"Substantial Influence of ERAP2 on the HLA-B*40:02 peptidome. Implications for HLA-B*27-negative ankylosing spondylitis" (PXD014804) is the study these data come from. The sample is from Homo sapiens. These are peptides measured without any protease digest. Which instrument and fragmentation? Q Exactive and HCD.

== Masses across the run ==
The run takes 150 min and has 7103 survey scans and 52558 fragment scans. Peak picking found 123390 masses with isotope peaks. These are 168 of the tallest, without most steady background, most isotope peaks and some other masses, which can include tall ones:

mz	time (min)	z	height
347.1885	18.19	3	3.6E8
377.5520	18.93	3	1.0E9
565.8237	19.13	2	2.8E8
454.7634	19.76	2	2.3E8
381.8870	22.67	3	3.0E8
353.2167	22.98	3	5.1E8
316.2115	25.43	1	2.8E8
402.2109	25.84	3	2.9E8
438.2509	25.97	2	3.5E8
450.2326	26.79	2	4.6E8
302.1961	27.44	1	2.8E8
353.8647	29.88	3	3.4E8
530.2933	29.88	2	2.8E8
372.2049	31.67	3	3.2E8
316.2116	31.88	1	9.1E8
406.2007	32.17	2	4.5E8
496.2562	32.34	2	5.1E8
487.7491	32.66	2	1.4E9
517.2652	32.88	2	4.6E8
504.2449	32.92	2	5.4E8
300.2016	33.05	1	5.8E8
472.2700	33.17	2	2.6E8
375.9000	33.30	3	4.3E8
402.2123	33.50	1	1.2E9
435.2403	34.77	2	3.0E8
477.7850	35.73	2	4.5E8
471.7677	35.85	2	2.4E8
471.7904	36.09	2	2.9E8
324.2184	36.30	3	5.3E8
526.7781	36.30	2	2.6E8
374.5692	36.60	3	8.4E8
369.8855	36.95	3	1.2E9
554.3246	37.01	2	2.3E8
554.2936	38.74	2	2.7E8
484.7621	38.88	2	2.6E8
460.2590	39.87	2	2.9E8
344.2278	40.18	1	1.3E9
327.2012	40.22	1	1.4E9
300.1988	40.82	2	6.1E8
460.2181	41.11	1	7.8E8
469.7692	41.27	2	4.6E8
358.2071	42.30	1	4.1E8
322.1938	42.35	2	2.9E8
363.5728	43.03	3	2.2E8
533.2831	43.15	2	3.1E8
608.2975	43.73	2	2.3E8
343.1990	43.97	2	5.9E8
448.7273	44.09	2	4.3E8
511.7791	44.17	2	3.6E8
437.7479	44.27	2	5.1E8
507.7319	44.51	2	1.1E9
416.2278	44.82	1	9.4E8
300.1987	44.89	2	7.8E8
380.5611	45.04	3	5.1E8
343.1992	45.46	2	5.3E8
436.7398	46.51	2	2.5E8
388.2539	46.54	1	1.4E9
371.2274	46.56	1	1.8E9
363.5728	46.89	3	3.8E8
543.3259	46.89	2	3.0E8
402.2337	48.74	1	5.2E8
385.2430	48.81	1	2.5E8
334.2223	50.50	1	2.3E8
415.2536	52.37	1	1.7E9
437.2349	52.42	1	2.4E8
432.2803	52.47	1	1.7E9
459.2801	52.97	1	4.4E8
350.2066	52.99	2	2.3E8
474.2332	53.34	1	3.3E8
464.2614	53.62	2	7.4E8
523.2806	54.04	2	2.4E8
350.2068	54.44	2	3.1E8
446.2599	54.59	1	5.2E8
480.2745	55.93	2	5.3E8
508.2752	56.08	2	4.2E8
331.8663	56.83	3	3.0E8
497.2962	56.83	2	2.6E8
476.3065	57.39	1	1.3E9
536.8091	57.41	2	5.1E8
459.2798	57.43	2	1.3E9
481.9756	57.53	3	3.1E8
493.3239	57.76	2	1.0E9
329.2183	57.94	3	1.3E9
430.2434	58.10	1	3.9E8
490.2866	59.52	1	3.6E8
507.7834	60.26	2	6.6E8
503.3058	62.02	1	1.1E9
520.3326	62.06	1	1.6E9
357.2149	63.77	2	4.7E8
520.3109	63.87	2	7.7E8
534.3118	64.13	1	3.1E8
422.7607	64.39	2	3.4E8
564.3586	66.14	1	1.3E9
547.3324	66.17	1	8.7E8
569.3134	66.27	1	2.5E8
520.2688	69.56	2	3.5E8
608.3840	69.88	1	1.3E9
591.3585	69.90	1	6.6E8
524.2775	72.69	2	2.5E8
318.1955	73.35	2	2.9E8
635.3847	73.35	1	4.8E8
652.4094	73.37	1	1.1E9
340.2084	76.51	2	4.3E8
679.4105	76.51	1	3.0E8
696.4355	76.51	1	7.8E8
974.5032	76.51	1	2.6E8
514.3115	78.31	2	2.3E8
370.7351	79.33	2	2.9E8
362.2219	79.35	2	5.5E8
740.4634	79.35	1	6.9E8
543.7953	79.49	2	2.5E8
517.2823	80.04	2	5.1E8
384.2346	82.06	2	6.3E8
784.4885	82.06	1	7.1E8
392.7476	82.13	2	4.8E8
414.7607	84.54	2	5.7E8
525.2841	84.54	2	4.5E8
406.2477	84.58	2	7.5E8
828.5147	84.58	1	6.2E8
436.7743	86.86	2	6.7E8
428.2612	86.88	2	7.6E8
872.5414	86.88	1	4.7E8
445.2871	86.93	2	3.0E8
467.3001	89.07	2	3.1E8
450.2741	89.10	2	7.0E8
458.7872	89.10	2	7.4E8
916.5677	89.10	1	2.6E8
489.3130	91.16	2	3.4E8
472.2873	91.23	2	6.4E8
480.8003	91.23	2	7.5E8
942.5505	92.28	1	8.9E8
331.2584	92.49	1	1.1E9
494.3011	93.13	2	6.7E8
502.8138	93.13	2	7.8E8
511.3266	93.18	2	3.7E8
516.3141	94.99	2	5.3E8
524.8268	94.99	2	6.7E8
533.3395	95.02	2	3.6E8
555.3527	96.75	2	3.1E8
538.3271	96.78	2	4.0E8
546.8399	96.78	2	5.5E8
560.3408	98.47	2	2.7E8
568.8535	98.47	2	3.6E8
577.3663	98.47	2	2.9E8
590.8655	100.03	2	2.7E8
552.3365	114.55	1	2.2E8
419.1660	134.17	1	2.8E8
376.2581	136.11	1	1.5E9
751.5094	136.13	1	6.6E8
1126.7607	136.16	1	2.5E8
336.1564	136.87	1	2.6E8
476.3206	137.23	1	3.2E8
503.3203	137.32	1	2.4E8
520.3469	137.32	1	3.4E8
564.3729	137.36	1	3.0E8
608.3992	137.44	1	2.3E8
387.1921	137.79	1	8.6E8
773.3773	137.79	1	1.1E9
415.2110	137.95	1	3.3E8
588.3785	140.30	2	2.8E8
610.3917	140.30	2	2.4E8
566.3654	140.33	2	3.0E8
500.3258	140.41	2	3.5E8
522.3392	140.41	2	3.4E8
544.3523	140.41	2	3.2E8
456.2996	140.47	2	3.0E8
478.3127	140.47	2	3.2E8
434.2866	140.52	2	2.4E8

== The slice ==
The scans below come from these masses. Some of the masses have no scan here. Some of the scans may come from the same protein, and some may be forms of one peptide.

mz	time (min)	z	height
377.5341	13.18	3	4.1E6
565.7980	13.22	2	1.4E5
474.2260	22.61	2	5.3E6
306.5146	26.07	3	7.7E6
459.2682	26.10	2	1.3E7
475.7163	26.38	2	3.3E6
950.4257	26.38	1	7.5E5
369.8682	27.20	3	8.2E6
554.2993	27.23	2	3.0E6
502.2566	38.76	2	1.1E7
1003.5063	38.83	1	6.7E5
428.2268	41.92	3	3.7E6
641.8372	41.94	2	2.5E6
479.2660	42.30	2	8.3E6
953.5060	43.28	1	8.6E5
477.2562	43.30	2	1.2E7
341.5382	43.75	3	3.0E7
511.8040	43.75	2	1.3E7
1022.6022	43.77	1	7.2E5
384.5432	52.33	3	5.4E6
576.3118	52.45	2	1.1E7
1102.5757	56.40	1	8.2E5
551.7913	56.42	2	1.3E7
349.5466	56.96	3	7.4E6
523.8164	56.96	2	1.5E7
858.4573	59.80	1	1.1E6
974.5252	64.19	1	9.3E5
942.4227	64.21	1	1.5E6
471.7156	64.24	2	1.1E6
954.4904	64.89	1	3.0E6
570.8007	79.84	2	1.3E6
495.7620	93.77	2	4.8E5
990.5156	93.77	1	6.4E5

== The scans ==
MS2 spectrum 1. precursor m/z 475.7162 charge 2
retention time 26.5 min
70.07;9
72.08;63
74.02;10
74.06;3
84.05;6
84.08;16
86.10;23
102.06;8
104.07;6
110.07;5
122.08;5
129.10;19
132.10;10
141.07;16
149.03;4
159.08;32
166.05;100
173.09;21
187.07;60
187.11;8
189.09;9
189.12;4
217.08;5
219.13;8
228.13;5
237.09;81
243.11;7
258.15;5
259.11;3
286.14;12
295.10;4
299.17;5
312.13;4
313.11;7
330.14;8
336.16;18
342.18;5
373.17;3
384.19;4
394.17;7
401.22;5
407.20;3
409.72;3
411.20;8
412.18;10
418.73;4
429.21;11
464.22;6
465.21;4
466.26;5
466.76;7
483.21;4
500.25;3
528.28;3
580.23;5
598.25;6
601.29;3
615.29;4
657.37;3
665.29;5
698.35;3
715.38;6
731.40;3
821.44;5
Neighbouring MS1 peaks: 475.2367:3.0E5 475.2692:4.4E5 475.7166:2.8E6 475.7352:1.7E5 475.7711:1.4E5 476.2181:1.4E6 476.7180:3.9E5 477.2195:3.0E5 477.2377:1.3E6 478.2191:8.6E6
What each peak is:
72.08  imm V
84.05  imm E-H2O
102.06  imm E
159.08  a2
166.05  y1
173.09  y2-CH4SO
187.07  b2
187.11  int. VS
228.13  int. GAV
237.09  y2
243.11  int. NGA
258.15  a3
259.11  int. SNG
286.14  b3
299.17  int. GAVA
330.14  int. SNGA
336.16  y3
342.18  int. NGAV
373.17  b4
407.20  y4
464.22  y5
598.25  b7-NH3
601.29  y7-CH4SO
665.29  y7
Peptide matches:
* GEVSNGAVAM(+15.99)	near certain

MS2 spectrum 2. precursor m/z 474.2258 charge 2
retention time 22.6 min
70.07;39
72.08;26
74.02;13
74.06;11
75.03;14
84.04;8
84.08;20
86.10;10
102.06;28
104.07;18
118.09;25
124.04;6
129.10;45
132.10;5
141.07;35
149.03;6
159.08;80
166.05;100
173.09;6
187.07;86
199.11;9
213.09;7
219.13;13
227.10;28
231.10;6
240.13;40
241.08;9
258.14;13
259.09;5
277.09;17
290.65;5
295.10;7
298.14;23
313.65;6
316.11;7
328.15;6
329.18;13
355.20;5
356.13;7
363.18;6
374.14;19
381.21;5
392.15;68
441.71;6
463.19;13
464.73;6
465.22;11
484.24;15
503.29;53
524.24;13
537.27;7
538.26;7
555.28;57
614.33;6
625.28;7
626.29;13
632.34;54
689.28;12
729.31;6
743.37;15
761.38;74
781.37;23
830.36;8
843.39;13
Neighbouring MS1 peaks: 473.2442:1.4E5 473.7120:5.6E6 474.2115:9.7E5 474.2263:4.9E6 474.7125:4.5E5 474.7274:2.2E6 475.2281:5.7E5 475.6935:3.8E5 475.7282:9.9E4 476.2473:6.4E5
What each peak is:
72.08  imm V
74.06  imm T
84.04  imm E-H2O
102.06  imm E
118.09  y1
159.08  a2
187.07  b2
219.13  y2
316.11  b3
465.22  p-H2O++
503.29  y5
614.33  y6-H2O
632.34  y6
729.31  b7
743.37  y7-H2O
761.38  y7
830.36  b8
Peptide matches:
* GEEEGRATV	near certain
Probably co-isolated: KEPEAPEM(+15.99) (2+), giving y1 166.05, b2 258.14, y2 295.10, b3 355.20, y3 392.15, y4 463.19, b4 484.24, b5 555.28, y6 689.28, b7 781.37

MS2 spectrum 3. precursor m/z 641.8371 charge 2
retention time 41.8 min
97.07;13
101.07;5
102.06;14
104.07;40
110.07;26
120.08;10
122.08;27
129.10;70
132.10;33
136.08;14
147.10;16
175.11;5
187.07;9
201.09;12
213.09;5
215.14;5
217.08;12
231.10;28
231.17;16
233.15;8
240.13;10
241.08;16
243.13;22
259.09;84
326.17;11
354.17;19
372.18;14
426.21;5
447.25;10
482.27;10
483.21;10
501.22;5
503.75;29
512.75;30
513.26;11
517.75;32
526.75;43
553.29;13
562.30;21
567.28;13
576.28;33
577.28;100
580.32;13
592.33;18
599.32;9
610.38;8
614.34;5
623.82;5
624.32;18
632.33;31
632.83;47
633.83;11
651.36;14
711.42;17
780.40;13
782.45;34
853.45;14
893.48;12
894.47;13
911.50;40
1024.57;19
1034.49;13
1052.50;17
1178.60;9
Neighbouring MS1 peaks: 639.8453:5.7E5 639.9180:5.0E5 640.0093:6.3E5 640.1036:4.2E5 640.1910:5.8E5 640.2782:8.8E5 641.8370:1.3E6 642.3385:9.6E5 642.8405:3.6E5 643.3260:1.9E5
What each peak is:
102.06  a1
110.07  imm H
132.10  y1
201.09  int. EA
215.14  int. EI-CO
231.10  a2
231.17  y2
241.08  b2-H2O
243.13  int. EI
259.09  b2
354.17  b3-H2O
372.18  b3
447.25  y8-H2O++
482.27  y4
483.21  b4-H2O
501.22  b4
517.75  b9-H2O++
526.75  b9++
567.28  b10-H2O++
576.28  b10++
610.38  y5
632.83  p-H2O++
711.42  y6
782.45  y7
893.48  y8-H2O
894.47  y8-NH3
911.50  y8
1024.57  y9
1034.49  b9-H2O
1052.50  b9
Peptide matches:
* EEIEATKNHVL	near certain

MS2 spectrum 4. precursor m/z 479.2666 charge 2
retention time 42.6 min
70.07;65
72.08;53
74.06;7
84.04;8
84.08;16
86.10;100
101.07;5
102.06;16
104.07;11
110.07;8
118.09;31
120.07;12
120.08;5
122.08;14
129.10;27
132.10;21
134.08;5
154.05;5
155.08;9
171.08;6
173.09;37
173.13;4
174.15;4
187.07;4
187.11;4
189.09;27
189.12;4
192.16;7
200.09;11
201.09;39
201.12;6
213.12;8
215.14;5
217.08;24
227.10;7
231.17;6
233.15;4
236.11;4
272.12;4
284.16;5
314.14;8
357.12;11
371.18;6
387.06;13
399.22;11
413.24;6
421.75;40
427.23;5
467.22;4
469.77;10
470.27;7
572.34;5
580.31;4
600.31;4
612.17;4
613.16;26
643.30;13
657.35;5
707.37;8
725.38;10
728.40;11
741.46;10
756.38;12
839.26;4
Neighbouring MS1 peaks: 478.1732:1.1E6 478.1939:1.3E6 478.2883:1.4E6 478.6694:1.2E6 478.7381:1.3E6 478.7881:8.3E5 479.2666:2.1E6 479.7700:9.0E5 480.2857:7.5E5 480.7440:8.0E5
What each peak is:
70.07  imm P
72.08  imm V
74.06  imm T
84.04  imm E-H2O
84.08  imm K-NH3
86.10  imm L/I
102.06  imm E
118.09  y1
187.11  y2-H2O
189.09  a2
217.08  b2
284.16  y3-H2O
399.22  y4
427.23  y8-NH3++
741.46  y7
Peptide matches:
* SELKTPPSV	very likely

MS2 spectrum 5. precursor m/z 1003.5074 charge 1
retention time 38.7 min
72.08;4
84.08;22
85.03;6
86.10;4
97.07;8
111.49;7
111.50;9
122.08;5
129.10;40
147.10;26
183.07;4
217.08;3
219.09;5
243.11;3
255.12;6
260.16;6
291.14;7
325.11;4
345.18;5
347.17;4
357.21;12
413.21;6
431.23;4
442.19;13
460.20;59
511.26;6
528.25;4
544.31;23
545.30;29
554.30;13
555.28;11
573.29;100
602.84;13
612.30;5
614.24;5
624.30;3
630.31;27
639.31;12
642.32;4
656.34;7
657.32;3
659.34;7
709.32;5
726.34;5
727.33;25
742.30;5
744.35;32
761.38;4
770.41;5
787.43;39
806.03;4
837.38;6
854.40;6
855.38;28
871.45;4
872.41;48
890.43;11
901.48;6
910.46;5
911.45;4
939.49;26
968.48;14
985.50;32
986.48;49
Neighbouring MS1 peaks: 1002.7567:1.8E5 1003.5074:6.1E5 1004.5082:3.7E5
What each peak is:
84.08  imm K-NH3
86.10  imm L/I
217.08  b2
243.11  int. NQ
260.16  y2
345.18  b3
357.21  int. KDI
413.21  y4-H2O
431.23  y4
442.19  b4-H2O
460.20  b4
544.31  y5
545.30  a5
573.29  b5
612.30  b6-H2O
630.31  b6
659.34  y6
726.34  b7-H2O
727.33  b7-NH3
744.35  b7
770.41  y7-NH3
787.43  y7
854.40  b8-H2O
855.38  b8-NH3
872.41  b8
985.50  p-H2O
986.48  p-NH3
Peptide matches:
* SEKDIGNQL	near certain

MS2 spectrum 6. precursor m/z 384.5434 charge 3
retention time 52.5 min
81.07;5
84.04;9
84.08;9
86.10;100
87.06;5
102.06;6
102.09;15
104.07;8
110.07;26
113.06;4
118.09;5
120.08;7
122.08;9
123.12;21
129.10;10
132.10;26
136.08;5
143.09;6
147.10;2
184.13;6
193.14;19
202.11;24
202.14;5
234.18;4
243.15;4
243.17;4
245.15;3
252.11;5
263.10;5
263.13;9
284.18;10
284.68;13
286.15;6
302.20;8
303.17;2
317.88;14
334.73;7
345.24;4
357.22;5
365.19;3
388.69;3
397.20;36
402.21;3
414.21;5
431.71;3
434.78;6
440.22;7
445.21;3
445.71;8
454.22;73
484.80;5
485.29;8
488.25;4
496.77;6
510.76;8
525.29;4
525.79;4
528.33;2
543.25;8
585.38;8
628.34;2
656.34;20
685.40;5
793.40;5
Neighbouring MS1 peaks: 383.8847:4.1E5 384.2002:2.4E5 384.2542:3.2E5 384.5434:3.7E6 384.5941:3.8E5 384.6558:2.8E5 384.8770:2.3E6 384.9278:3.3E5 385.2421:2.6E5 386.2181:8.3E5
What each peak is:
84.04  imm E-H2O
86.10  imm L/I
87.06  imm N
102.06  imm E
110.07  imm H
132.10  y1
252.11  int. HN
263.13  b4-H2O++
286.15  b2
365.19  int. LHN
388.69  b6-NH3++
397.20  b6++
414.21  b3
445.21  b7-H2O++
445.71  b7-NH3++
454.22  b7++
510.76  b8++
543.25  b4
628.34  a5
656.34  b5
793.40  b6
Peptide matches:
* REQELHNLL	near certain

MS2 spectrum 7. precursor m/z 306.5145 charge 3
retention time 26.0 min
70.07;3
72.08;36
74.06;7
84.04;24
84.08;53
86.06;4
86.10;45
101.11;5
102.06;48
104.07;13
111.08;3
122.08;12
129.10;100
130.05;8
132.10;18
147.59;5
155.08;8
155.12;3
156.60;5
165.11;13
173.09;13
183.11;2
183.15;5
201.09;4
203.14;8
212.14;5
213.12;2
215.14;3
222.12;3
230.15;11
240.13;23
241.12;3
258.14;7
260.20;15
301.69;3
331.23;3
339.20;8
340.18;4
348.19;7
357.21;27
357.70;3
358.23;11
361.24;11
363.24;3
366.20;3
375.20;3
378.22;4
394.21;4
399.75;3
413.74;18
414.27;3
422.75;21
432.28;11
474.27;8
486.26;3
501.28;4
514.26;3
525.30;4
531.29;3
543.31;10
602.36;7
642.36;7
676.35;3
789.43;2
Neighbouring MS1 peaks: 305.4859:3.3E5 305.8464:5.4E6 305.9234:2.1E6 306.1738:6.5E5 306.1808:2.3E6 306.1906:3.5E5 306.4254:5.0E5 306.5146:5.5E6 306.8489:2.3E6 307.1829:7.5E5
What each peak is:
72.08  imm V
74.06  imm T
84.04  imm E-H2O
84.08  imm K-NH3
86.10  imm L/I
101.11  a1
102.06  imm E
132.10  y1
230.15  a2
240.13  b2-H2O
241.12  b2-NH3
258.14  b2
260.20  y2
339.20  b3-H2O
340.18  b3-NH3
357.21  b3
361.24  y3
414.27  y4-H2O
432.28  y4
486.26  b4
543.31  y5-H2O
789.43  y7
Peptide matches:
* KEVEATKL	near certain

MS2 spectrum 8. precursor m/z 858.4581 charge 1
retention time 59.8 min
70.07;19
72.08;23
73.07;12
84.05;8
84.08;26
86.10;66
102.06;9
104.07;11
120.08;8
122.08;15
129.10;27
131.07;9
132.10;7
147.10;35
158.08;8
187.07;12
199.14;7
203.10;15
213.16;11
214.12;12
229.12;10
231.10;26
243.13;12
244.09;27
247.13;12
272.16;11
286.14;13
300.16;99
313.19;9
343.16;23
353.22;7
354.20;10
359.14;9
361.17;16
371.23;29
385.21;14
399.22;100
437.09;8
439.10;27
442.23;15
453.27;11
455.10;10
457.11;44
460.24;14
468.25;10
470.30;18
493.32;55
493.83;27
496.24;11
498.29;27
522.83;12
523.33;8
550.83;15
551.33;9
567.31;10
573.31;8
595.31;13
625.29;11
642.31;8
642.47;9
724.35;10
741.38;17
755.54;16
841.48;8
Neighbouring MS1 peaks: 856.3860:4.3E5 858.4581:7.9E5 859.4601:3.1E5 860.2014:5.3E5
What each peak is:
72.08  imm V
84.05  imm E-H2O
86.10  imm L/I
102.06  imm E
187.07  b2
229.12  y2-H2O
247.13  y2
272.16  a3
300.16  b3
313.19  int. VVN
343.16  y3-H2O
361.17  y3
371.23  a4
399.22  b4
442.23  y4-H2O
460.24  y4
470.30  a5
498.29  b5
595.31  b6-NH3
724.35  b7-NH3
741.38  b7
Peptide matches:
* GEIVVNEV	near certain

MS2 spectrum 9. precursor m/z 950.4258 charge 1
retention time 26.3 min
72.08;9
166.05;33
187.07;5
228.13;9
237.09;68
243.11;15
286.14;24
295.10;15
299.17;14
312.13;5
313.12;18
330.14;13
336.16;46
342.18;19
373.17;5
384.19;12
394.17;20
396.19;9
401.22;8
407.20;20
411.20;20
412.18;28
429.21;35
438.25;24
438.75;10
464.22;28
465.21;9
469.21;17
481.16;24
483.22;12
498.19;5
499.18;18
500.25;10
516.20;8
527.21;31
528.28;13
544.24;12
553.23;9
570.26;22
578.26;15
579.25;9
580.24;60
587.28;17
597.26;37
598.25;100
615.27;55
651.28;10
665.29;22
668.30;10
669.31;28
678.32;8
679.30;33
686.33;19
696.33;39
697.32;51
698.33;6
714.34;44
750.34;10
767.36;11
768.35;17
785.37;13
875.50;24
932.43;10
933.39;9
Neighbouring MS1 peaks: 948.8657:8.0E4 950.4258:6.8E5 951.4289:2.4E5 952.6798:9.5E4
The same neutral mass as scan 1, in a different charge state and at about the same time. Shared peaks include that scan's b3, b4, y1, y2, y3, y4, y5 and y7.
What each peak is:
72.08  imm V
166.05  y1
187.07  b2
228.13  int. GAV
237.09  y2
243.11  int. NGA
286.14  b3
299.17  int. GAVA
330.14  int. SNGA
336.16  y3
342.18  int. NGAV
373.17  b4
407.20  y4
464.22  y5
469.21  b5-H2O
527.21  b6-NH3
544.24  b6
578.26  y6
587.28  a7
597.26  b7-H2O
598.25  b7-NH3
615.27  b7
665.29  y7
696.33  b8-H2O
697.32  b8-NH3
714.34  b8
768.35  b9-NH3
785.37  b9
933.39  p-NH3
Peptide matches:
* GEVSNGAVAM(+15.99)	near certain

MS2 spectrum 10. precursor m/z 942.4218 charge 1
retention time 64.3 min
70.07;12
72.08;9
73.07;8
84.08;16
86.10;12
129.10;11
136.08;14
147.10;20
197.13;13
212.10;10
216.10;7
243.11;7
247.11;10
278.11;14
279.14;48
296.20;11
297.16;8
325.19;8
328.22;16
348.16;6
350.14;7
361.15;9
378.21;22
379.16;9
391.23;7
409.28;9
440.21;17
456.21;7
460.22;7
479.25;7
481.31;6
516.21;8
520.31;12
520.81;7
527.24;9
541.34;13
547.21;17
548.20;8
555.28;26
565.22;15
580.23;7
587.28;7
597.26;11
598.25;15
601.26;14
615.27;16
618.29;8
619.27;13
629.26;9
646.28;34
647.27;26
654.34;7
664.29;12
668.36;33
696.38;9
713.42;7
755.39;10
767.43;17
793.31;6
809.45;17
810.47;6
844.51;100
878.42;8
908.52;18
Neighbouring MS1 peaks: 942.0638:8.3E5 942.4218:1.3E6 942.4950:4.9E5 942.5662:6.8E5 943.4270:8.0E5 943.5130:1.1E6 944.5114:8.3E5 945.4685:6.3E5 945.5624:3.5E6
What each peak is:
72.08  imm V
86.10  imm L/I
136.08  imm Y
279.14  y2
348.16  int. TVM(+15.99)
350.14  b3
361.15  int. YNT-H2O
378.21  y3
379.16  int. YNT
479.25  y4
547.21  b5-H2O
548.20  b5-NH3
565.22  b5
646.28  b6-H2O
647.27  b6-NH3
664.29  b6
793.31  b7-H2O
878.42  p-CH4SO
Peptide matches:
* GEYNTVM(+15.99)L	near certain

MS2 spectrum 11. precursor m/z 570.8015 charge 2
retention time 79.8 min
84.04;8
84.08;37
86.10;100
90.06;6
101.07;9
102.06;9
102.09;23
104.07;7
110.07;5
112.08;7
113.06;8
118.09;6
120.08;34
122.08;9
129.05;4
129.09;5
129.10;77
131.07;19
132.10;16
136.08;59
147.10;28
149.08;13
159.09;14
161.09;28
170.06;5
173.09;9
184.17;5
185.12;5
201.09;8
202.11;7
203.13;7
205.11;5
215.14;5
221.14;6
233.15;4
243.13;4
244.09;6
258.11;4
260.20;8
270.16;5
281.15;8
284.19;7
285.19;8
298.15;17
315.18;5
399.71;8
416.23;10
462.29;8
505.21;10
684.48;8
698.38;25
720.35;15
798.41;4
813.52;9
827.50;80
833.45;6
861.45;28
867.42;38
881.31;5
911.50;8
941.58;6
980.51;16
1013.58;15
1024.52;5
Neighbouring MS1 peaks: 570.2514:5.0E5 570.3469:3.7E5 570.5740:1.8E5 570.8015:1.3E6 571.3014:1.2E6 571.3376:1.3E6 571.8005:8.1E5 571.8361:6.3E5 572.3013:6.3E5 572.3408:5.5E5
What each peak is:
84.04  imm E-H2O
84.08  imm K-NH3
86.10  imm L/I
90.06  y1
102.06  imm E
120.08  imm F
136.08  imm Y
161.09  y2
720.35  b6
867.42  b7
980.51  b8
Peptide matches:
* KELYADFIAA	very likely

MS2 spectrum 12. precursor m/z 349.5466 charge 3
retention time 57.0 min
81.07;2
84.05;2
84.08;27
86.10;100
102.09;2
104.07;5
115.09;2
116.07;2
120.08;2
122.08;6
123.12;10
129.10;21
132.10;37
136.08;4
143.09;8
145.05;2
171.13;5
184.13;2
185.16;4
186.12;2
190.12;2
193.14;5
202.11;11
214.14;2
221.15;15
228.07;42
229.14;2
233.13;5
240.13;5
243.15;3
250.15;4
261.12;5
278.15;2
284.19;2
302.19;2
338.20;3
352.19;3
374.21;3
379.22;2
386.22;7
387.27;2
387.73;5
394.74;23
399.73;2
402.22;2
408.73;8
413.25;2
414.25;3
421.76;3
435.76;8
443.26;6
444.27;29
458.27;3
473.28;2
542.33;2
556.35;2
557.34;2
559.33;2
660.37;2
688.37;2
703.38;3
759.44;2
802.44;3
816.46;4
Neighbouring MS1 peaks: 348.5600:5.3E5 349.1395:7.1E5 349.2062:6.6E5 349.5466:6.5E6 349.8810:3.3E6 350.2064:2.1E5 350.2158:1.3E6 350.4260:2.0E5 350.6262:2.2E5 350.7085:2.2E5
What each peak is:
84.05  imm E-H2O
84.08  imm K-NH3
86.10  imm L/I
132.10  y1
136.08  imm Y
240.13  b2-H2O
352.19  b6++
374.21  int. PYL
399.73  b7-H2O++
408.73  b7++
443.26  b4
458.27  b8++
473.28  int. PYLV
703.38  b6
816.46  b7
Peptide matches:
* KEGKPYLVL	near certain

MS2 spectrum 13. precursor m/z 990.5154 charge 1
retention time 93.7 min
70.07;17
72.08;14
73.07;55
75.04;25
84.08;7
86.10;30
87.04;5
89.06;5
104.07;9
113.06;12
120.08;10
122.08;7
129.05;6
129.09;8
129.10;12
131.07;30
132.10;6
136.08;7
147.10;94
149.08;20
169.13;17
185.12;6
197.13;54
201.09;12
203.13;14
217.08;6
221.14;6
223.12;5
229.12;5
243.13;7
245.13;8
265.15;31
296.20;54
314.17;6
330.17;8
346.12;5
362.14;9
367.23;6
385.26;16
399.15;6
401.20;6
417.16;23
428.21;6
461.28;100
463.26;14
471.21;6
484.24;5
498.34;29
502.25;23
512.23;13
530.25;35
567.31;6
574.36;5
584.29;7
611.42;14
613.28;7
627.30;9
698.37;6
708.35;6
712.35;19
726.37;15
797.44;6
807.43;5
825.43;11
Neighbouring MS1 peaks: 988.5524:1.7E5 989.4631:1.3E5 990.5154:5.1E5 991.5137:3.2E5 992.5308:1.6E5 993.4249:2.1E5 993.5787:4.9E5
What each peak is:
70.07  imm P
72.08  imm V
86.10  imm L/I
120.08  imm F
201.09  b2
265.15  y2
296.20  int. PVV
330.17  int. TDL
346.12  int. ETD
399.15  b4-H2O
417.16  b4
461.28  y4
502.25  a5
512.23  b5-H2O
530.25  b5
574.36  y5
627.30  b6
698.37  a7
708.35  b7-H2O
726.37  b7
797.44  a8
807.43  b8-H2O
825.43  b8
Peptide matches:
* AETDLPVVF	near certain

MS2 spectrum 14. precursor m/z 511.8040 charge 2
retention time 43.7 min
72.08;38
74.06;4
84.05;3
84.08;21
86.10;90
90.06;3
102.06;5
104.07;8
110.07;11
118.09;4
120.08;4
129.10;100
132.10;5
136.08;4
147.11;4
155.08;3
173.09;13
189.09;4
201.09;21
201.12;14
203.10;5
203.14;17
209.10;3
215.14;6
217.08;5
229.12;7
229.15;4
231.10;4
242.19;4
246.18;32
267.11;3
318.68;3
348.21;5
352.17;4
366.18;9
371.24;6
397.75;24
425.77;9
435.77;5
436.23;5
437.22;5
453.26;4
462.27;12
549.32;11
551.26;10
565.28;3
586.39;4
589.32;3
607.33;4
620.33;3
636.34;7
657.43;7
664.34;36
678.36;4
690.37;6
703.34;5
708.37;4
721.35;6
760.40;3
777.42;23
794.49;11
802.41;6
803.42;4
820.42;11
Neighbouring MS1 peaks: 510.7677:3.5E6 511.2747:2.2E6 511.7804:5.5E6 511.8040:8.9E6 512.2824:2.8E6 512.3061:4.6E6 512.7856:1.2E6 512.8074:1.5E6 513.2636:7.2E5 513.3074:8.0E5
What each peak is:
72.08  imm V
84.05  imm E-H2O
84.08  imm K-NH3
86.10  imm L/I
102.06  imm E
110.07  imm H
118.09  y1
201.12  a2
209.10  int. HA
229.12  b2
229.15  y2-NH3
242.19  int. IK
246.18  y2
267.11  int. EH
366.18  b3
397.75  y7++
437.22  b4
453.26  b8++
462.27  y8++
551.26  b5
586.39  y5
636.34  a6
657.43  y6
664.34  b6
760.40  b7-NH3
777.42  b7
794.49  y7
Peptide matches:
* VEHANIIKV	near certain

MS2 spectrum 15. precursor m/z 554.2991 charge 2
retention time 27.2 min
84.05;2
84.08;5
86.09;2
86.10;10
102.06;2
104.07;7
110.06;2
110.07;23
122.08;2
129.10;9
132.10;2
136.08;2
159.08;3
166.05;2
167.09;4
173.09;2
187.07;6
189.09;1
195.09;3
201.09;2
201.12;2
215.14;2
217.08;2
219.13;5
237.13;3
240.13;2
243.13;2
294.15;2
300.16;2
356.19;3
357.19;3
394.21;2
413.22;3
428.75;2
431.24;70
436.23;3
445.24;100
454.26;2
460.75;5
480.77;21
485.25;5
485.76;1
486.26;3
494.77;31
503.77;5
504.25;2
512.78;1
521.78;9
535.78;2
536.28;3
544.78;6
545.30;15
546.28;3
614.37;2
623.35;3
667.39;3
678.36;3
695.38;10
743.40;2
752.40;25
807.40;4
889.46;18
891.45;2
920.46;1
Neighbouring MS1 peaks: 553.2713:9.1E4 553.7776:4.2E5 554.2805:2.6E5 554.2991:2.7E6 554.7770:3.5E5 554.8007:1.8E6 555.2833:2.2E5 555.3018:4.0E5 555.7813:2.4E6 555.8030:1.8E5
What each peak is:
86.10  imm L/I
102.06  y1-H2O
110.07  imm H
167.09  int. GH-CO
173.09  a2
195.09  int. GH
201.09  b2
201.12  y2-H2O
219.13  y2
237.13  int. HV
294.15  int. GHV
356.19  y3
357.19  b3
413.22  y4
436.23  b8-H2O++
445.24  b8++
454.26  y8++
485.25  b4
485.76  b9-H2O++
486.26  b9-NH3++
494.77  b9++
545.30  p-H2O++
623.35  y6
667.39  a6
678.36  b6-NH3
695.38  b6
752.40  b7
889.46  b8
Peptide matches:
* AERQPLGHVT	near certain

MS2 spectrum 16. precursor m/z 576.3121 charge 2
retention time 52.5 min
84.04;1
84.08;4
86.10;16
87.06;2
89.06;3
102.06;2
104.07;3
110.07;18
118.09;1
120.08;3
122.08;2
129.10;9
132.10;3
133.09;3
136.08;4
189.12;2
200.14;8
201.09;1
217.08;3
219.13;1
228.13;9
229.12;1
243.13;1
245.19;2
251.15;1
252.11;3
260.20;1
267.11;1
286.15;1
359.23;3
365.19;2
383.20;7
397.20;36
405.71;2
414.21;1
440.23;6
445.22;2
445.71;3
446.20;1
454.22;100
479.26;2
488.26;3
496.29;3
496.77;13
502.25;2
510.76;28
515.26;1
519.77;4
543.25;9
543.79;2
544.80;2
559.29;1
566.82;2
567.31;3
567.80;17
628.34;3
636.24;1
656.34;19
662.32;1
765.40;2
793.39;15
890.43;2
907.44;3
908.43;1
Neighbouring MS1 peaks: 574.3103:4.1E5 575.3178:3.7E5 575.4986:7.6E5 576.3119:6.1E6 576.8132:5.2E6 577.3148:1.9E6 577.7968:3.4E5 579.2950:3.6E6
The same neutral mass as scan 6, at another charge and at about the same time. Recurring here: that scan's b3, b4, b5, b6, b6++, b7++, b8++ and y1.
What each peak is:
84.04  imm E-H2O
86.10  imm L/I
87.06  imm N
102.06  imm E
110.07  imm H
132.10  y1
200.14  int. NL-CO
228.13  int. NL
243.13  int. EL
245.19  y2
251.15  int. LH
252.11  int. HN
286.15  b2
359.23  y3
365.19  int. LHN
397.20  b6++
414.21  b3
445.22  b7-H2O++
445.71  b7-NH3++
454.22  b7++
479.26  y4-NH3
496.29  y4
502.25  b8-NH3++
510.76  b8++
515.26  a4
543.25  b4
567.31  p-H2O++
567.80  p-NH3++
628.34  a5
656.34  b5
765.40  a6
793.39  b6
907.44  b7
Peptide matches:
* REQELHNLL	near certain

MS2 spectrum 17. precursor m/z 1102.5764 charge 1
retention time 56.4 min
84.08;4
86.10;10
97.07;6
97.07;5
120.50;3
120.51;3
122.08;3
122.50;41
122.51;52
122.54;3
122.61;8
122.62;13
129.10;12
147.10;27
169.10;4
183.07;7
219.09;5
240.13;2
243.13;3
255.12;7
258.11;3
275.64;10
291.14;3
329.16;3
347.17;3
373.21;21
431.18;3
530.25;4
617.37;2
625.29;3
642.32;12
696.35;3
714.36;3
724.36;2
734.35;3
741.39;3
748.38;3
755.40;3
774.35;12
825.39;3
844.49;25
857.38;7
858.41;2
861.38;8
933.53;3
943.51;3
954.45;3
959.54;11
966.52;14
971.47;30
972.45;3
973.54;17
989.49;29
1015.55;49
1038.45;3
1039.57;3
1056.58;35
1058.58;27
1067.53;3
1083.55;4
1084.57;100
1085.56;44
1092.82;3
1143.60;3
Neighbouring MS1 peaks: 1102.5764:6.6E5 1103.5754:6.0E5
What each peak is:
86.10  imm L/I
243.13  y2-H2O
617.37  y5
625.29  b5-NH3
642.32  b5
724.36  b6-NH3
741.39  b6
844.49  y7
954.45  b8-NH3
971.47  b8
973.54  y8
1084.57  p-H2O
1085.56  p-NH3
Peptide matches:
* EELNRVTEL	near certain

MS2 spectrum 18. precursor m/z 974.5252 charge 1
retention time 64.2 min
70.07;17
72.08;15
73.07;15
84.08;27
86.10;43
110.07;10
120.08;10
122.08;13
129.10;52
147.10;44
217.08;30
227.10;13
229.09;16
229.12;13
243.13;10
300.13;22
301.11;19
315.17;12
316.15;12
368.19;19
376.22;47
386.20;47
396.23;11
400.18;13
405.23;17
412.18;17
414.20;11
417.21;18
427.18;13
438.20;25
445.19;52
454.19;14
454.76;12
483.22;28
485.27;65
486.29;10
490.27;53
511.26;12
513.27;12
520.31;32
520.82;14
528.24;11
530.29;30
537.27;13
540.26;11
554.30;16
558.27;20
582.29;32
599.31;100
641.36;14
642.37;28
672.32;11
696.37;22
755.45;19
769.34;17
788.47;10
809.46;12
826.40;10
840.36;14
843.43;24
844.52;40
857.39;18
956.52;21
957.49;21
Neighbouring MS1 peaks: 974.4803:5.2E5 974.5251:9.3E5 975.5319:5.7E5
What each peak is:
70.07  imm P
72.08  imm V
84.08  imm K-NH3
86.10  imm L/I
120.08  imm F
315.17  b3
368.19  b4-H2O
376.22  y3
386.20  b4
485.27  b5
490.27  y4
582.29  b6-NH3
599.31  b6
696.37  b7
788.47  y7
843.43  b8
956.52  p-H2O
Peptide matches:
* GEKAVNPFL	very likely

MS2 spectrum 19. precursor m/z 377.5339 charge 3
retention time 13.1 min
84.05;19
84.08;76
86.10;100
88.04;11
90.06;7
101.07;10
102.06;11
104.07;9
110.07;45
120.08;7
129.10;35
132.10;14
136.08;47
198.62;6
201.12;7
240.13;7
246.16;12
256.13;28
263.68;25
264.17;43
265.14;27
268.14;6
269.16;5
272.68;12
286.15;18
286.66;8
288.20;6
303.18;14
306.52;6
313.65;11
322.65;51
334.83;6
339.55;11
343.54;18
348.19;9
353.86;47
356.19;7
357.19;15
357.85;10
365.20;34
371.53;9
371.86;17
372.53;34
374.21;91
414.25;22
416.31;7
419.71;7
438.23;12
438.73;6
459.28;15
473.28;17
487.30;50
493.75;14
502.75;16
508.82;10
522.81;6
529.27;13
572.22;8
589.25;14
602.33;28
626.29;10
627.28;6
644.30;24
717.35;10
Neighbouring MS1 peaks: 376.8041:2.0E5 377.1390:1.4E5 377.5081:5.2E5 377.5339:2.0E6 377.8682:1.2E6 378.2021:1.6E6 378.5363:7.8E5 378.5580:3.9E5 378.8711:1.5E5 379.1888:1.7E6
What each peak is:
84.05  imm E-H2O
84.08  imm K-NH3
86.10  imm L/I
88.04  imm D
90.06  y1
101.07  imm Q
102.06  imm E
198.62  b3-H2O++
246.16  y2
256.13  b4-H2O++
265.14  b4++
268.14  b2-H2O
286.15  b2
313.65  b5-H2O++
322.65  b5++
357.19  y3-NH3
371.53  p-H2O+++
371.86  p-NH3+++
374.21  y3
414.25  b3
487.30  y4
529.27  b4
602.33  y5
626.29  b5-H2O
644.30  b5
717.35  y6
Peptide matches:
* REKDDIQRA	near certain

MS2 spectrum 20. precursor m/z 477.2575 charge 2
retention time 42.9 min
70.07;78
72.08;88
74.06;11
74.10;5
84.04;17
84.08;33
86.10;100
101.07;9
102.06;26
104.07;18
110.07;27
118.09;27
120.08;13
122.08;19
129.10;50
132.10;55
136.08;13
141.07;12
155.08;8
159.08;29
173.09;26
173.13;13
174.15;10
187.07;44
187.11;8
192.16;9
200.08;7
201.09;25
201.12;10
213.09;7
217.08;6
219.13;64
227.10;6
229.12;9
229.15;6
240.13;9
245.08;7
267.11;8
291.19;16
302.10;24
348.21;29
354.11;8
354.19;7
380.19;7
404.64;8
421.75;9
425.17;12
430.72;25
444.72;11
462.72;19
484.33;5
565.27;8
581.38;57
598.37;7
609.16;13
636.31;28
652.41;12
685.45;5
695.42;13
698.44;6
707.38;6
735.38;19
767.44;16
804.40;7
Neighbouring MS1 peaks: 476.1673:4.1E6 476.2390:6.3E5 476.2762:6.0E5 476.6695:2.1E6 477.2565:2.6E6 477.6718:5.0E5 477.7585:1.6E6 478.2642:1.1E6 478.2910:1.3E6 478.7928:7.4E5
What each peak is:
70.07  imm P
72.08  imm V
84.04  imm E-H2O
86.10  imm L/I
102.06  imm E
132.10  y1
159.08  a2
187.07  b2
217.08  int. ED-CO
229.15  y2
245.08  int. ED
291.19  y5++
302.10  b3
484.33  y4
581.38  y5
652.41  y6
767.44  y7
804.40  b8-H2O
Peptide matches:
* GEDAPVRPL	near certain
Probably co-isolated: IEHGQAVSL (2+), giving y2 219.13, b3 380.19, b5 565.27, b6 636.31, b7 735.38

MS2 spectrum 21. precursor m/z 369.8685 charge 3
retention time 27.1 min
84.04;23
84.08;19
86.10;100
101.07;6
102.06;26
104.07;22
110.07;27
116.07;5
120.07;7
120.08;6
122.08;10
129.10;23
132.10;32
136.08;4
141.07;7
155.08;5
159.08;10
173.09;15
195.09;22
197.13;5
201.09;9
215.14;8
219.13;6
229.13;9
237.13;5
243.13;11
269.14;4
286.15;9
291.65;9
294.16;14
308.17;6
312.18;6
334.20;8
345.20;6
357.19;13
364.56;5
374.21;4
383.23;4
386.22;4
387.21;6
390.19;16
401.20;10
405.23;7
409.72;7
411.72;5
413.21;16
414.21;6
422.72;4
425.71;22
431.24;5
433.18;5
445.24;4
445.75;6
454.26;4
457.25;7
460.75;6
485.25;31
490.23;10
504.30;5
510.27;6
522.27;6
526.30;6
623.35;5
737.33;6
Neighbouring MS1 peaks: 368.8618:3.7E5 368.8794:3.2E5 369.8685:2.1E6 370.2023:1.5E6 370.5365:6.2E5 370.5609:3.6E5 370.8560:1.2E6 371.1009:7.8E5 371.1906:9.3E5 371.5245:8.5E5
The same neutral mass as scan 15, at another charge and at about the same time. The peaks in common include that scan's b2, b3, b4, b8++, y2, y4, y6 and y8++.
What each peak is:
84.04  imm E-H2O
86.10  imm L/I
101.07  imm Q
102.06  y1-H2O
110.07  imm H
120.07  y1
173.09  a2
195.09  int. GH
201.09  b2
219.13  y2
237.13  int. HV
243.13  b4++
286.15  int. ER
291.65  b5++
294.16  int. GHV
308.17  int. LGH
312.18  y6++
357.19  b3
405.23  int. PLGH
413.21  y4
414.21  int. ERQ
445.24  b8++
445.75  y8-NH3++
454.26  y8++
457.25  a4
485.25  b4
510.27  y9-NH3++
526.30  y5
623.35  y6
Peptide matches:
* AERQPLGHVT	near certain

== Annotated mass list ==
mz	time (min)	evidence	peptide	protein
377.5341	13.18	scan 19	REKDDIQRA	LCP1
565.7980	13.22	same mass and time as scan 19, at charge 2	REKDDIQRA	LCP1
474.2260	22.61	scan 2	GEEEGRATV	DARS1
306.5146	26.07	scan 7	KEVEATKL	TCHP
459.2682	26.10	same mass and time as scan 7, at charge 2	KEVEATKL	TCHP
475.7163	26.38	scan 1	GEVSNGAVAM(+15.99)	TRRAP
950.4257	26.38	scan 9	GEVSNGAVAM(+15.99)	TRRAP
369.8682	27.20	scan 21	AERQPLGHVT	NUSAP1
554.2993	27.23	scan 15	AERQPLGHVT	NUSAP1
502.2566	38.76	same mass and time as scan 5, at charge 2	SEKDIGNQL	TRRAP
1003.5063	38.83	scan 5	SEKDIGNQL	TRRAP
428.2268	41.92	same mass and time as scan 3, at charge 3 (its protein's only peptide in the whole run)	EEIEATKNHVL	MRPL37 (rests on one peptide)
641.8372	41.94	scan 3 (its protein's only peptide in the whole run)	EEIEATKNHVL	MRPL37 (rests on one peptide)
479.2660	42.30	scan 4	SELKTPPSV	SPEN
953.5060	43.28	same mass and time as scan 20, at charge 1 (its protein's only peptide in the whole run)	GEDAPVRPL	P4HTM (rests on one peptide)
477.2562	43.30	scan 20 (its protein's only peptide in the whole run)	GEDAPVRPL	P4HTM (rests on one peptide)
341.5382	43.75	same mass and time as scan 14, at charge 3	VEHANIIKV	PASK
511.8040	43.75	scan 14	VEHANIIKV	PASK
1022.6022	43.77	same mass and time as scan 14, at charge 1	VEHANIIKV	PASK
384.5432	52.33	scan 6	REQELHNLL	KIF11
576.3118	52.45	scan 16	REQELHNLL	KIF11
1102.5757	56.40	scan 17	EELNRVTEL	KIF11
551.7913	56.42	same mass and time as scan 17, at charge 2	EELNRVTEL	KIF11
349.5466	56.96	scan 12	KEGKPYLVL	LCP1
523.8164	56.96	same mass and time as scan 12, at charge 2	KEGKPYLVL	LCP1
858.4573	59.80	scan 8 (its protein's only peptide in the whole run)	GEIVVNEV	MTMR10 (rests on one peptide)
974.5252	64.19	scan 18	GEKAVNPFL	CKAP5
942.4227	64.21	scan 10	GEYNTVM(+15.99)L	TXNRD1
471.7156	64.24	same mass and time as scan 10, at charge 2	GEYNTVM(+15.99)L	TXNRD1
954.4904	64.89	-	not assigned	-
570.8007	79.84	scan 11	KELYADFIAA	TRRAP
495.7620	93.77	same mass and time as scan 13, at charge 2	AETDLPVVF	TXNRD1
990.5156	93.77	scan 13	AETDLPVVF	TXNRD1

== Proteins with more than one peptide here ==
- Scans 1, 5, 9 and 11: 3 peptides of Transformation/transcription domain-associated protein (TRRAP, Q9Y4A5). These scans cover residues 274-283, 1196-1205 and 2580-2588 of its 3859 residues.
- Scans 6, 16 and 17: 2 peptides of Kinesin-like protein KIF11 (KIF11, P52732). These scans cover residues 431-439 and 840-848 of its 1056 residues.
- Scans 10 and 13: 2 peptides of Thioredoxin reductase 1, cytoplasmic (TXNRD1, Q16881). These scans cover residues 116-124 and 432-439 of its 649 residues.
- Scans 12 and 19: 2 peptides of Plastin-2 (LCP1, P13796). These scans cover residues 217-225 and 326-334 of its 627 residues.